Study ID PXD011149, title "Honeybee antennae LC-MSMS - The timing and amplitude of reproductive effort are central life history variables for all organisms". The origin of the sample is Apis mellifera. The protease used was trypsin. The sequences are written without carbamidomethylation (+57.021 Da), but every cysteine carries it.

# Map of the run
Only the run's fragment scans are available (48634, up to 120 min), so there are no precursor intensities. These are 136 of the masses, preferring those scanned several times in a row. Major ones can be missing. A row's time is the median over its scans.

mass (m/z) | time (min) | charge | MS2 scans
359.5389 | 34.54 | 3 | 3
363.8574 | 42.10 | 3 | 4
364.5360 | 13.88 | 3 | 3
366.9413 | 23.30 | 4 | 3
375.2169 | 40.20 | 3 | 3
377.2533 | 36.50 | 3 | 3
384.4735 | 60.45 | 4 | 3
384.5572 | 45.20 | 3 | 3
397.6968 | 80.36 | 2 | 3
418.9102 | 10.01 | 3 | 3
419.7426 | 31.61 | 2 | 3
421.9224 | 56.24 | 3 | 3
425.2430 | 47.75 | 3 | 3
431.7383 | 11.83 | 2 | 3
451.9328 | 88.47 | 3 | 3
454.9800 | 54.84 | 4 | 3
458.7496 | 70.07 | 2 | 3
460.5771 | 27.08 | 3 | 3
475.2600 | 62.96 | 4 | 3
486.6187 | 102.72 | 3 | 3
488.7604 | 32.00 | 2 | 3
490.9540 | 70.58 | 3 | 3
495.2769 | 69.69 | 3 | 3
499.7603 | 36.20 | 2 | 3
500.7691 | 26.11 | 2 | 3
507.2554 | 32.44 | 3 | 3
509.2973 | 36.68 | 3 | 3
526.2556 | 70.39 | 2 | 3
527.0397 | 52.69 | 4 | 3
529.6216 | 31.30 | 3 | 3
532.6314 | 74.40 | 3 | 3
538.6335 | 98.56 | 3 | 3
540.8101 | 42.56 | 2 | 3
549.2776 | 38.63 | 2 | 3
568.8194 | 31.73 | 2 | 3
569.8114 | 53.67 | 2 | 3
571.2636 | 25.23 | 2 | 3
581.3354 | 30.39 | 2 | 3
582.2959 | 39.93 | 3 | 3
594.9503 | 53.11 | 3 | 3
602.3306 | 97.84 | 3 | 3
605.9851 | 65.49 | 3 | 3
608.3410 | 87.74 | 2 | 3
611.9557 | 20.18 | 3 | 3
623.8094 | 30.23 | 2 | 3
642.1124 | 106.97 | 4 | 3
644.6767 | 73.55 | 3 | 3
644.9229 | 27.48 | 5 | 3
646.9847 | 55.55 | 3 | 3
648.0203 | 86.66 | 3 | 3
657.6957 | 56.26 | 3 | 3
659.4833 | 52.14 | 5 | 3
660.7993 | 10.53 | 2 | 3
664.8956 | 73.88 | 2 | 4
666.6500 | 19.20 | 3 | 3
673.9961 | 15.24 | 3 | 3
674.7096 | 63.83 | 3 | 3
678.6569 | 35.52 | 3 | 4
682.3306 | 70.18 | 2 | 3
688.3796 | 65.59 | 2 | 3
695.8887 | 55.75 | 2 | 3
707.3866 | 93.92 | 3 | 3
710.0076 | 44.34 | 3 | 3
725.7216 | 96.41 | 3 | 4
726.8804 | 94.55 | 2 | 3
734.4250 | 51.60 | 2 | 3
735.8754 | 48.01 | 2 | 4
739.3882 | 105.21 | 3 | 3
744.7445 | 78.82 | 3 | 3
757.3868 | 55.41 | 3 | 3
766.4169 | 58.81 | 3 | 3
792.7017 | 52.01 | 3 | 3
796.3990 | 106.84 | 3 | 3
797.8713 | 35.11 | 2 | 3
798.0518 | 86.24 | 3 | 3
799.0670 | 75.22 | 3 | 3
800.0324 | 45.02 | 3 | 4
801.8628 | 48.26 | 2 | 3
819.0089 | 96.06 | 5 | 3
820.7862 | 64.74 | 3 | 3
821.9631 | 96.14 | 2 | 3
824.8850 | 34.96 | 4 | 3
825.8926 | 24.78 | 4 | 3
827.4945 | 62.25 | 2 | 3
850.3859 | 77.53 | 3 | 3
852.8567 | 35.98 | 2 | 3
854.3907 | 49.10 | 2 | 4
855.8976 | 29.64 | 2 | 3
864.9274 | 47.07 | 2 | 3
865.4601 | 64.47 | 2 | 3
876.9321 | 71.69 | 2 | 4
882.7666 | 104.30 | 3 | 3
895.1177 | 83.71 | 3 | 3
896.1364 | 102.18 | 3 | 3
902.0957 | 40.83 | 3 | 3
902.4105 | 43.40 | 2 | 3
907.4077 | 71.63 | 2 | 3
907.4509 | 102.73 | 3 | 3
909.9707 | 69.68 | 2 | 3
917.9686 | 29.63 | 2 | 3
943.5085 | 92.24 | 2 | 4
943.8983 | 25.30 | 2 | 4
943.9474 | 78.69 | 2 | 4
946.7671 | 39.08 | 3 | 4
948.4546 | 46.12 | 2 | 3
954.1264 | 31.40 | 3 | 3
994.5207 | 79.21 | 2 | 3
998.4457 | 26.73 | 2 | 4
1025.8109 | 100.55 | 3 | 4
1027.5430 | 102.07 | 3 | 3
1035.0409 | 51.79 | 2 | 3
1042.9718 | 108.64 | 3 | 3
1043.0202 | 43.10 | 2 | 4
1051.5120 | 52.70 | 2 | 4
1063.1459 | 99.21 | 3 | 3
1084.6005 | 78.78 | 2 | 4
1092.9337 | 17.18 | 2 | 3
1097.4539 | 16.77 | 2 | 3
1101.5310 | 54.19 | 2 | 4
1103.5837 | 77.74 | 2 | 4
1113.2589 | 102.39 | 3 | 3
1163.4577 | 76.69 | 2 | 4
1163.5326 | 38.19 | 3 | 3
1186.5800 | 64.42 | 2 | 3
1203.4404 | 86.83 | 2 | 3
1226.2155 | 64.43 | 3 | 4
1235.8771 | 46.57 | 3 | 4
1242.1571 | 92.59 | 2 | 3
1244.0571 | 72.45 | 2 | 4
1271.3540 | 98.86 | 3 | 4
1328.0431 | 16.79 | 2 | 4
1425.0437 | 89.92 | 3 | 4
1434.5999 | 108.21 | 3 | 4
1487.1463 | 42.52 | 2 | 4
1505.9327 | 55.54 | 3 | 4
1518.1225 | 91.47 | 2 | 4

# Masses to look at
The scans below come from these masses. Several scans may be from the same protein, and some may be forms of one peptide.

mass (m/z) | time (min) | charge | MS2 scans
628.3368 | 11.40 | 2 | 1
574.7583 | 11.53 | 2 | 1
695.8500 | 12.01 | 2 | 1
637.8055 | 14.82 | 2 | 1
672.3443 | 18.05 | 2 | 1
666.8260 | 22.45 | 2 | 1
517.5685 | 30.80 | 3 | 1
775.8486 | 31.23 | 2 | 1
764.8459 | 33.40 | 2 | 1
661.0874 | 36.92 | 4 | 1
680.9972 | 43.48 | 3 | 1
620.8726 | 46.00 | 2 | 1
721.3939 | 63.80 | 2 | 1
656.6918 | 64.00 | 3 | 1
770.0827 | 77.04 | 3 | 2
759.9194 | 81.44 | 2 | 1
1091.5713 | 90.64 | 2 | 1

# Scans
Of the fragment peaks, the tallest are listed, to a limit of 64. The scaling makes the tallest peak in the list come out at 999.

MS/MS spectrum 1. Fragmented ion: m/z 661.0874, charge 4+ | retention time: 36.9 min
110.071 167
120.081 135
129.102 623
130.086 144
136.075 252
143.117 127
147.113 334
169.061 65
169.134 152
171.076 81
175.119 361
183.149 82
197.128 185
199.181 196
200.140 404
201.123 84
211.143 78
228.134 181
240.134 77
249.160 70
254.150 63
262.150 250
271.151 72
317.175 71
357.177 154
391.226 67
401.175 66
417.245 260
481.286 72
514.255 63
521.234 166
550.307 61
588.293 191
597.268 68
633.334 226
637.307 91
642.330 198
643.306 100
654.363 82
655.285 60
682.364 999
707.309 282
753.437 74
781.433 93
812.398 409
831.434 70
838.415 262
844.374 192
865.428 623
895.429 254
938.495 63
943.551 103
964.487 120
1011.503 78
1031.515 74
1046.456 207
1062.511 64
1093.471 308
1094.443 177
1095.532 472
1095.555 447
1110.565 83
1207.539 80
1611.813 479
Peak annotations: 147.113 = y1; 838.415 = y14++; 271.151 = b2; 481.286 = b4; 682.364 = b6; 781.433 = b7; 391.226 = b7++; 938.495 = b17++; 129.102 = y1-H2O; 130.086 = y1-NH3; 865.428 = y15-NH3++; 550.307 = b5-H2O; 753.437 = a7
Best hit: NRPISNVNAPVDNVQKEETEM[Oxidation]LK
Reliability: 90%
Probable second peptide in the scan: IYAMHWGSDSR (2+, m/z 661.80): 175.119 = y1; 262.150 = y2; 521.234 = y5; 707.309 = y6; 844.374 = y7; 1046.456 = y9

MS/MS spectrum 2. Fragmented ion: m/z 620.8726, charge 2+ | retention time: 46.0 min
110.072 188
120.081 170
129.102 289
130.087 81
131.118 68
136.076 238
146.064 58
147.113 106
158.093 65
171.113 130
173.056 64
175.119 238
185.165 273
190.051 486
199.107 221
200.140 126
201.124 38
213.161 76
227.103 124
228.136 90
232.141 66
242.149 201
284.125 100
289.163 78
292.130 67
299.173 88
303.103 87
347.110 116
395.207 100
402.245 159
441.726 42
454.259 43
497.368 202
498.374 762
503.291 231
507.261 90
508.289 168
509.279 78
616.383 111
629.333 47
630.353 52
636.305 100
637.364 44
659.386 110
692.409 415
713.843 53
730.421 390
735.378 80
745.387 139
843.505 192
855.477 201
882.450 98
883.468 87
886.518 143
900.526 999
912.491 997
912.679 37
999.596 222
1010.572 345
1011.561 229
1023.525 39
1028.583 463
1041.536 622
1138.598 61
Peak annotations: 175.119 = y1; 289.163 = y2; 402.245 = y3; 503.291 = y4; 616.383 = y5; 730.421 = y6; 843.505 = y7; 900.526 = y8; 1028.583 = y9; 213.161 = b2; 158.093 = y1-NH3; 1010.572 = y9-H2O; 1011.561 = y9-NH3; 185.165 = a2; 299.173 = internal LQG
Best hit: VLQGLNLTINR
Reliability: 99%

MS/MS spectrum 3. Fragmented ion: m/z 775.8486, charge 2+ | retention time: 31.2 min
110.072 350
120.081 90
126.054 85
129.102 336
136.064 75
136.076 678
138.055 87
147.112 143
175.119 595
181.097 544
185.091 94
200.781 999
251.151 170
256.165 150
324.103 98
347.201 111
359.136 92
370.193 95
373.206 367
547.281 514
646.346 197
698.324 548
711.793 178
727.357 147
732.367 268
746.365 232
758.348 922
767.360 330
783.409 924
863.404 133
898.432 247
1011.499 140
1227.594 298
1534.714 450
Peak annotations: 175.119 = y1; 347.201 = y3; 547.281 = y5; 646.346 = y6; 783.409 = y7; 898.432 = y8; 1227.594 = y11; 324.103 = b2; 110.072 = imm. H; 136.076 = imm. Y
Best hit: YCSELDHVAEATR
Reliability: 99%

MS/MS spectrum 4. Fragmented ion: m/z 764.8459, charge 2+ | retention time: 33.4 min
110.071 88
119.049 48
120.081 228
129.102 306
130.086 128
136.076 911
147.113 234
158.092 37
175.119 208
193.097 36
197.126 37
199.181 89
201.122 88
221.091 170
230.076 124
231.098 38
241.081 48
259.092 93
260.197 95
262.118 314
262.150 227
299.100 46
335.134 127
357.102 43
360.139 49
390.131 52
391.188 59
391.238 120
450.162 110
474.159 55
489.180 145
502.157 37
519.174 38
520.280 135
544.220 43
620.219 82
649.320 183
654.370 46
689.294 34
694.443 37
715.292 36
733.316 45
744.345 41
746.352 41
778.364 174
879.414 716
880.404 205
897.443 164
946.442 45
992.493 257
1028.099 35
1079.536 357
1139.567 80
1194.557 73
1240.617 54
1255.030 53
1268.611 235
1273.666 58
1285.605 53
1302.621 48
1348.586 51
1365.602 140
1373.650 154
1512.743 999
Peak annotations: 147.113 = y1; 260.197 = y2; 391.238 = y3; 520.280 = y4; 649.320 = y5; 778.364 = y6; 879.414 = y7; 992.493 = y8; 1079.536 = y9; 1194.557 = y10; 221.091 = b2; 335.134 = b3; 450.162 = b4; 129.102 = y1-H2O; 130.086 = y1-NH3; 1348.586 = y12-NH3; 733.316 = b7-H2O; 193.097 = a2; 201.122 = internal SI; 230.076 = internal ND; 231.098 = internal TE; 241.081 = internal EE-H2O; 259.092 = internal EE; 360.139 = internal TEE; 390.131 = internal EEM; 489.180 = internal TEEE; 519.174 = internal EEEM; 136.076 = imm. Y
Best hit: YGNDSITEEEMIK
Reliability: 99%

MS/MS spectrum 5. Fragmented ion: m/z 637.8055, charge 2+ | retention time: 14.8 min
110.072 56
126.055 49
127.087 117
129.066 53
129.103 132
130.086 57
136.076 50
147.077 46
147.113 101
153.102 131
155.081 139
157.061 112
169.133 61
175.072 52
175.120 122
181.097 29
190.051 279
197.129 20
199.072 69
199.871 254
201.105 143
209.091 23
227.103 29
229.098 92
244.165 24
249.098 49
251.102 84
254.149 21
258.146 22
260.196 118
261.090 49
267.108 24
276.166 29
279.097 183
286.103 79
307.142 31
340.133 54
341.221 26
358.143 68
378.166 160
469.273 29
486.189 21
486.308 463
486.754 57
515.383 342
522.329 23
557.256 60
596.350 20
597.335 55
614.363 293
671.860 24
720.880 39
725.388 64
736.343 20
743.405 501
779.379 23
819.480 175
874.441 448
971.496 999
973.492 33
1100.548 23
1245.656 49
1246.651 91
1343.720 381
Peak annotations: 175.120 = y1; 276.166 = y2; 486.308 = y4; 614.363 = y5; 743.405 = y6; 874.441 = y7; 971.496 = y8; 1100.548 = y9; 175.072 = b2; 469.273 = y4-NH3; 596.350 = y5-H2O; 597.335 = y5-NH3; 725.388 = y6-H2O; 157.061 = b2-H2O; 286.103 = b3-H2O; 147.077 = a2; 209.091 = internal EP-H2O; 227.103 = internal EP; 261.090 = internal ME; 340.133 = internal EPM-H2O; 358.143 = internal EPM
Best hit: SSEPMEQPITR
Reliability: 99%

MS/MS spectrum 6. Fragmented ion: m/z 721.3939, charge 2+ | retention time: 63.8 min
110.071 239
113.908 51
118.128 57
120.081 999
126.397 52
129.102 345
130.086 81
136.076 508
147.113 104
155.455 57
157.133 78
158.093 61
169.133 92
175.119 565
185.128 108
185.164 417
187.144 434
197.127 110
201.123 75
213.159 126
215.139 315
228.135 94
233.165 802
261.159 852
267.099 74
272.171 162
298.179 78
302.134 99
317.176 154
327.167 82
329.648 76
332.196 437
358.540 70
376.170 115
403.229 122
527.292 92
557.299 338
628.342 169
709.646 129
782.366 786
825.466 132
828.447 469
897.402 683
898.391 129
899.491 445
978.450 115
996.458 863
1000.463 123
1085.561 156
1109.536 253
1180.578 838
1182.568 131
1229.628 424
Peak annotations: 175.119 = y1; 403.229 = y3; 557.299 = y5; 628.342 = y6; 828.447 = y8; 899.491 = y9; 1085.561 = y10; 1229.628 = y12; 213.159 = b2; 158.093 = y1-NH3; 185.164 = a2
Best hit: LVGSWASLAPGIDR
Reliability: 99%

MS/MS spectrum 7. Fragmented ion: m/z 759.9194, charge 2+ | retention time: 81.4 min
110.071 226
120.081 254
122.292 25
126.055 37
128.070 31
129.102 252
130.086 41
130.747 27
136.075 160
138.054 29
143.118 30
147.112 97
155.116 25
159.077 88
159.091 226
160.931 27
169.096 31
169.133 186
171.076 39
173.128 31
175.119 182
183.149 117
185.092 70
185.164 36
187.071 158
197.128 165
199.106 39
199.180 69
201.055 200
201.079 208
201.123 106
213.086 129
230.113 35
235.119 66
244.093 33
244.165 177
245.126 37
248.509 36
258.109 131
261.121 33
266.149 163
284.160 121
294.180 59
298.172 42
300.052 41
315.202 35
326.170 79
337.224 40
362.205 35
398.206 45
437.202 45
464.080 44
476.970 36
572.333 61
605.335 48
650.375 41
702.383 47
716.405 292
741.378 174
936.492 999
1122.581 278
Peak annotations: 175.119 = y1; 605.335 = y5; 936.492 = y8; 1122.581 = y10; 716.405 = y13++; 201.123 = b2; 298.172 = b3; 173.128 = a2; 266.149 = internal PVS-H2O; 284.160 = internal PVS; 120.081 = imm. F
Best hit: SLPVSVPSFPSFVR
Reliability: 99%

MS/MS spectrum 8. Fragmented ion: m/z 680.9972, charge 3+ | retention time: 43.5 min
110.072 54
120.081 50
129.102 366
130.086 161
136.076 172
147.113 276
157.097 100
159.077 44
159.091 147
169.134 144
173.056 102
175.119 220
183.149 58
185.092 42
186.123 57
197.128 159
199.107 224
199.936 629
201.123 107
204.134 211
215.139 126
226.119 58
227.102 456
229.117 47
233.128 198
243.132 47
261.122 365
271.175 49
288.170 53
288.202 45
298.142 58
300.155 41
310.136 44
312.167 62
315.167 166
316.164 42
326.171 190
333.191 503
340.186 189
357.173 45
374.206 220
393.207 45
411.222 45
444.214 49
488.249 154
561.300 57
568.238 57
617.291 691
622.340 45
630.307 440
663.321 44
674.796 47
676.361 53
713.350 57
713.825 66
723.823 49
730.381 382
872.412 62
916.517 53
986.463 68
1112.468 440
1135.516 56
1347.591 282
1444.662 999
Peak annotations: 147.113 = y1; 333.191 = y2; 561.300 = y4; 1135.516 = y9; 1347.591 = y11; 1444.662 = y12; 197.128 = b2; 326.171 = b3; 129.102 = y1-H2O; 130.086 = y1-NH3; 316.164 = y2-NH3; 713.825 = y12-H2O++; 676.361 = b7-H2O; 169.134 = a2; 340.186 = internal PEI; 411.222 = internal PEIA; 159.091 = imm. W
Best hit: VPEIASPPDSEDKDLDWK
Reliability: 90%

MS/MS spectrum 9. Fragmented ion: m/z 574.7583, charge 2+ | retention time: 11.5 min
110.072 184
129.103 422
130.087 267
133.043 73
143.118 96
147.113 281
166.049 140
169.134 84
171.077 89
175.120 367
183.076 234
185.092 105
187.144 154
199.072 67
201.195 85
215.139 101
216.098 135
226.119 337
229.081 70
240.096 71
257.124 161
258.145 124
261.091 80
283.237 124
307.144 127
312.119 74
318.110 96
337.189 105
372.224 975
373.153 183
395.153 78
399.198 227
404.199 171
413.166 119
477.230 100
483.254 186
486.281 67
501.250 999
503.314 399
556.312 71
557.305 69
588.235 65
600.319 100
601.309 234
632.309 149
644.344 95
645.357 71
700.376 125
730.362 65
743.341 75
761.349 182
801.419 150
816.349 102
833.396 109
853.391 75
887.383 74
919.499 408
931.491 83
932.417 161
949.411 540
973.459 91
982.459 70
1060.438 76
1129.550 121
Peak annotations: 147.113 = y1; 372.224 = y3; 632.309 = y5; 761.349 = y6; 949.411 = y8; 257.124 = b3; 129.103 = y1-H2O; 130.087 = y1-NH3; 258.145 = y2-NH3; 483.254 = y4-H2O; 743.341 = y6-H2O; 1060.438 = y9-NH3; 183.076 = b2-NH3; 240.096 = b3-NH3; 318.110 = internal GME
Best hit: AQGMEMEPQK
Reliability: 99%

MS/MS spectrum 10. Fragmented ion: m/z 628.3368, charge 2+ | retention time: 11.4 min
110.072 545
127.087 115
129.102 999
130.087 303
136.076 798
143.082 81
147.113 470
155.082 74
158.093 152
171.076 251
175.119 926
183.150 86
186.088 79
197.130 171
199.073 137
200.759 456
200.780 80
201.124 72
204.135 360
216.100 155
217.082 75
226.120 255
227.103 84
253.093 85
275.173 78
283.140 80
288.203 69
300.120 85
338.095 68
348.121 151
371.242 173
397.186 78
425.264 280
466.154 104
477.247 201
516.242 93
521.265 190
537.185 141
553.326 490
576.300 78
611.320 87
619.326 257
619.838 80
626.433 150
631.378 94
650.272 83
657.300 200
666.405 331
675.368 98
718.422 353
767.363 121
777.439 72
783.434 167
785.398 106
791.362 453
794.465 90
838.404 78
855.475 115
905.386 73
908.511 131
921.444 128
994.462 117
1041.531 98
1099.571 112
Peak annotations: 147.113 = y1; 204.135 = y2; 631.378 = y7; 855.475 = y9; 1041.531 = y11; 521.265 = y11++; 767.363 = b8; 838.404 = b9; 129.102 = y1-H2O; 130.087 = y1-NH3; 197.130 = b2-H2O; 921.444 = b10-H2O; 619.326 = parent-H2O++; 110.072 = imm. H
Best hit: ITADHSAAATLGK
Reliability: 99%

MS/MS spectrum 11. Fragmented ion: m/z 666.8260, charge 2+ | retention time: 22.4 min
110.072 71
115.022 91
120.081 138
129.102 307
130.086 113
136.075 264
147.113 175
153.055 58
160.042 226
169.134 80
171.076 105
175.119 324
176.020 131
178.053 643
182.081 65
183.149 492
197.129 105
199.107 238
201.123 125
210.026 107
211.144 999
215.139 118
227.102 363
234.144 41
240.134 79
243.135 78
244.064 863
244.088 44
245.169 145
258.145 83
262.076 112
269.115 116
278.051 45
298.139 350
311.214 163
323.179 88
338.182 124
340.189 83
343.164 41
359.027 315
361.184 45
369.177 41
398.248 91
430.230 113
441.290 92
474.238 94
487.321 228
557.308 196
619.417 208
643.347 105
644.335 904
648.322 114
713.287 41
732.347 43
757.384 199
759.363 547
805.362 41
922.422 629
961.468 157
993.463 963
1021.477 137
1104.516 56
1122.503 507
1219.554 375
Peak annotations: 175.119 = y1; 361.184 = y3; 557.308 = y5; 644.335 = y6; 759.363 = y7; 922.422 = y8; 993.463 = y9; 1122.503 = y10; 1219.554 = y11; 211.144 = b2; 340.189 = b3; 183.149 = a2; 169.134 = internal PV-CO; 197.129 = internal PV; 199.107 = internal PE-CO; 227.102 = internal PE; 298.139 = internal PEA; 136.075 = imm. Y
Best hit: LPEAYDSPVGER
Reliability: 99%

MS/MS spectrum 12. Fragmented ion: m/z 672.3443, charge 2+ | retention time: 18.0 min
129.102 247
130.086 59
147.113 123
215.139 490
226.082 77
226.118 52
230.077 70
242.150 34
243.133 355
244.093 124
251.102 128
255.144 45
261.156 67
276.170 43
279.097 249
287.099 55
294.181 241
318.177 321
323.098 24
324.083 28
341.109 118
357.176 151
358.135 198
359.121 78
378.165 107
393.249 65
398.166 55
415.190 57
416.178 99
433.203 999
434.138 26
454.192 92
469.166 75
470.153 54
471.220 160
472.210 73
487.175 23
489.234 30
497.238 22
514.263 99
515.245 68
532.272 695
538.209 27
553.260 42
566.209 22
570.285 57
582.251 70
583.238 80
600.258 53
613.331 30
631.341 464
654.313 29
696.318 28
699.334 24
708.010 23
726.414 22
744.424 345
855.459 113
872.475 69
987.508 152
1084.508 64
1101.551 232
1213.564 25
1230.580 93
Peak annotations: 147.113 = y1; 631.341 = y5; 744.424 = y6; 872.475 = y7; 230.077 = b2; 472.210 = b4; 600.258 = b5; 1084.508 = b9; 129.102 = y1-H2O; 130.086 = y1-NH3; 613.331 = y5-H2O; 726.414 = y6-H2O; 855.459 = y7-NH3; 454.192 = b4-H2O; 582.251 = b5-H2O; 583.238 = b5-NH3; 696.318 = b6-NH3; 357.176 = internal NIE
Best hit: DNIEQLQDQIK
Reliability: 55%
Alternative assignments: DNIEQQLDQIK (prob. 15%)
The peaks leave doubt about the order of one residue pair.

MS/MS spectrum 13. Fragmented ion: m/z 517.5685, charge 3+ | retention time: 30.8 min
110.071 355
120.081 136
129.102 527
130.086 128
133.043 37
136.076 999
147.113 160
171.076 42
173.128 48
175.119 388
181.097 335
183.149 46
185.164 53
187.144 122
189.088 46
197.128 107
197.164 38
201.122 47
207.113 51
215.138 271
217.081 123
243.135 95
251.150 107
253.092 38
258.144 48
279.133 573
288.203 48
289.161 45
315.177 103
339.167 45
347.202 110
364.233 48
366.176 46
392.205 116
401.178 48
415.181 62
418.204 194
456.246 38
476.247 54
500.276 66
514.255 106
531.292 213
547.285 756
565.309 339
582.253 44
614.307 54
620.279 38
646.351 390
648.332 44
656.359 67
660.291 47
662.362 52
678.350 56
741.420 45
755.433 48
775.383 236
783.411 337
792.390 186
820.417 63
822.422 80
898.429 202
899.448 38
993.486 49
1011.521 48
The same neutral mass as scan 3, in a different charge state and at about the same time. Recurring here: that scan's y1, y3, y5, y6, y7 and y8.
Peak annotations: 175.119 = y1; 347.202 = y3; 476.247 = y4; 547.285 = y5; 646.351 = y6; 783.411 = y7; 392.205 = y7++; 898.429 = y8; 1011.521 = y9; 614.307 = y11++; 189.088 = internal SE-CO; 215.138 = internal EL-CO; 217.081 = internal SE; 243.135 = internal EL; 253.092 = internal DH; 366.176 = internal LDH; 110.071 = imm. H; 133.043 = imm. C(cam); 136.076 = imm. Y
Best hit: YCSELDHVAEATR
Reliability: 99%

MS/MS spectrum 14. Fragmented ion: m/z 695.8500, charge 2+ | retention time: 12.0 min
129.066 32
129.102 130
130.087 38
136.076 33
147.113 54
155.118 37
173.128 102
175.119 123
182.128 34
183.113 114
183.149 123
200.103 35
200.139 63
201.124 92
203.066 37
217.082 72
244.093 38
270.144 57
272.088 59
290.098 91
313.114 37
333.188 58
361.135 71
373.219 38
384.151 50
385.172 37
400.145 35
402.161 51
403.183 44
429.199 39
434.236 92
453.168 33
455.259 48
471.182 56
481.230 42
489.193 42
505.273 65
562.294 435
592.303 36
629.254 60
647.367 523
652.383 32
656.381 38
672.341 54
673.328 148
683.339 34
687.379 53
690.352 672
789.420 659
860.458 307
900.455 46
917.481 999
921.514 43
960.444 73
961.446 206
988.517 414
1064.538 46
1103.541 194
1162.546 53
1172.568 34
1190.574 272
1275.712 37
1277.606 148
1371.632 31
Peak annotations: 175.119 = y1; 333.188 = y3; 434.236 = y4; 505.273 = y5; 562.294 = y6; 690.352 = y7; 789.420 = y8; 860.458 = y9; 917.481 = y10; 988.517 = y11; 1103.541 = y12; 1190.574 = y13; 1277.606 = y14; 201.124 = b2; 403.183 = b4; 672.341 = y7-H2O; 673.328 = y7-NH3; 900.455 = y10-NH3; 1172.568 = y13-H2O; 183.113 = b2-H2O; 270.144 = b3-H2O; 385.172 = b4-H2O; 683.339 = b8-H2O; 173.128 = a2; 129.066 = internal AG; 200.103 = internal AGA; 203.066 = internal SD; 244.093 = internal DAG; 272.088 = internal SSD-H2O; 290.098 = internal SSD; 361.135 = internal SSDA
Best hit: LSSDAGAVQGATGTR
Reliability: 99%

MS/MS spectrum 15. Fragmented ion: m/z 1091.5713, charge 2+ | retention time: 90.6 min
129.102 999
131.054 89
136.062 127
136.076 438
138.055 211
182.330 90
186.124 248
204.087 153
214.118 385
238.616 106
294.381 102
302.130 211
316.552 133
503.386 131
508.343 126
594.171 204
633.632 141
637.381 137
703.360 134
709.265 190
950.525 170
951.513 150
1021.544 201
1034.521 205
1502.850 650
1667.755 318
Peak annotations: 950.525 = y9; 1502.850 = y15; 214.118 = b2; 129.102 = y1-H2O; 186.124 = a2; 136.076 = imm. Y
Best hit: NVSDYTPLSLAASGGYVNIIK
Reliability: 60%

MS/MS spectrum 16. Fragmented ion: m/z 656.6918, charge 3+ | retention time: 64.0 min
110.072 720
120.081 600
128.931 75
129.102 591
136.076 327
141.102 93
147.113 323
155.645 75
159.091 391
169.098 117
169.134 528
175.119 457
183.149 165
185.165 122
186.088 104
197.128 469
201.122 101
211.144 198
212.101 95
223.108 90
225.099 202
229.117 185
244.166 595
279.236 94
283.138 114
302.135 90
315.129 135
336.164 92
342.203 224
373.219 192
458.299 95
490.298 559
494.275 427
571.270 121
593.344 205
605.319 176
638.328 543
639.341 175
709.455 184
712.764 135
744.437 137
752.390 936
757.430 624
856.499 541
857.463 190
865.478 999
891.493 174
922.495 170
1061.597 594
Peak annotations: 175.119 = y1; 490.298 = y4; 605.319 = y5; 752.390 = y6; 865.478 = y7; 1061.597 = y9; 225.099 = b2; 494.275 = b5; 593.344 = b6; 169.134 = internal PV-CO; 186.088 = internal GQ; 197.128 = internal PV; 315.129 = internal GQE; 110.072 = imm. H; 120.081 = imm. F
Best hit: SHIGVVGQEPVLFDTTIR
Reliability: 99%

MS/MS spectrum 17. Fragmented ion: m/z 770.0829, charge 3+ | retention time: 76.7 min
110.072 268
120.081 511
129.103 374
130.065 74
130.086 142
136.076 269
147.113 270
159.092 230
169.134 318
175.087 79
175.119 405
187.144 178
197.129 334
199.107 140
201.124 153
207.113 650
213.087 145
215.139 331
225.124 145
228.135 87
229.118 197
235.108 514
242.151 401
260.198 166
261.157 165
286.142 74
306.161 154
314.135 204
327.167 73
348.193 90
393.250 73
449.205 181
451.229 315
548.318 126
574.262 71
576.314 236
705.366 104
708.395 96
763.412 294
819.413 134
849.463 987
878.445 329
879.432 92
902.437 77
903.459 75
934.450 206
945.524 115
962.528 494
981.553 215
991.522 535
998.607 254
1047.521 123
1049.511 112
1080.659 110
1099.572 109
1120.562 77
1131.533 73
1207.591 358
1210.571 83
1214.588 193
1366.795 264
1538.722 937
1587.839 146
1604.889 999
Peak annotations: 147.113 = y1; 260.198 = y2; 187.144 = y3++; 981.553 = y8; 1080.659 = y9; 1604.889 = y14; 235.108 = b2; 348.193 = b3; 129.103 = y1-H2O; 130.086 = y1-NH3; 1587.839 = y14-NH3; 1210.571 = b11-H2O; 207.113 = a2; 110.072 = imm. H; 120.081 = imm. F
Best hit: SFLQVEPGNQQVQHLETLIK
Reliability: 90%

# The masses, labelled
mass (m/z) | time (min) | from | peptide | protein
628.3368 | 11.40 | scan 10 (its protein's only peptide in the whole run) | ITADHSAAATLGK | Uncharacterized protein LOC409323 (A0A7M7GKL3) (rests on one peptide)
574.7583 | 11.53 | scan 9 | AQGMEMEPQK | ABC-type xenobiotic transporter (A0A7M7GX13)
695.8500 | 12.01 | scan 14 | LSSDAGAVQGATGTR | ABC-type xenobiotic transporter (A0A7M7GX13)
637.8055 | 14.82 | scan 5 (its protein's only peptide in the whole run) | SSEPMEQPITR | mRNA export factor (A0A7M7GK64) (rests on one peptide)
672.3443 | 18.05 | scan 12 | DNIEQLQDQIK (uncertain) | -
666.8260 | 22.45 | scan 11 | LPEAYDSPVGER | ABC-type xenobiotic transporter (A0A7M7GX13)
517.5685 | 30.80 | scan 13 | YCSELDHVAEATR | ABC-type xenobiotic transporter (A0A7M7GX13)
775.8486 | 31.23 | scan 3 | YCSELDHVAEATR | ABC-type xenobiotic transporter (A0A7M7GX13)
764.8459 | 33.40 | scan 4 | YGNDSITEEEMIK | ABC-type xenobiotic transporter (A0A7M7GX13)
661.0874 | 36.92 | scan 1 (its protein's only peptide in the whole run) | NRPISNVNAPVDNVQKEETEM[Oxidation]LK | Uncharacterized protein LOC100577771 isoform X1 (A0A7M7GLC7) (rests on one peptide)
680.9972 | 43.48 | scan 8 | VPEIASPPDSEDKDLDWK | ABC-type xenobiotic transporter (A0A7M7GX13)
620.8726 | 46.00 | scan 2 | VLQGLNLTINR | ABC-type xenobiotic transporter (A0A7M7GX13)
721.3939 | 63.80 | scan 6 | LVGSWASLAPGIDR | Ankyrin repeat domain-containing protein 17 isoform X1 (A0A7M7IHB9)
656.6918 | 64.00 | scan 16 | SHIGVVGQEPVLFDTTIR | ABC-type xenobiotic transporter (A0A7M7GX13)
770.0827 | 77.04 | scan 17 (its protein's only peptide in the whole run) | SFLQVEPGNQQVQHLETLIK | Mitochondrial fission 1 protein (A0A7M7R7X8) (rests on one peptide)
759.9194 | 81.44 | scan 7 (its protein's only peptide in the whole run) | SLPVSVPSFPSFVR | Uncharacterized protein LOC551512 (A0A7M7GLY7) (rests on one peptide)
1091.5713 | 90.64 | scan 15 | NVSDYTPLSLAASGGYVNIIK (uncertain) | Ankyrin repeat domain-containing protein 17 isoform X1 (A0A7M7IHB9), if the peptide is right

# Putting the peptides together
- Scans 2, 3, 4, 8, 9, 11, 13, 14 and 16: 8 peptides of ABC-type xenobiotic transporter (551167, A0A7M7GX13). These scans cover residues 16-25, 474-484, 533-550, 555-567, 581-592, 880-894, 982-994 and 1077-1094 of its 1343 residues.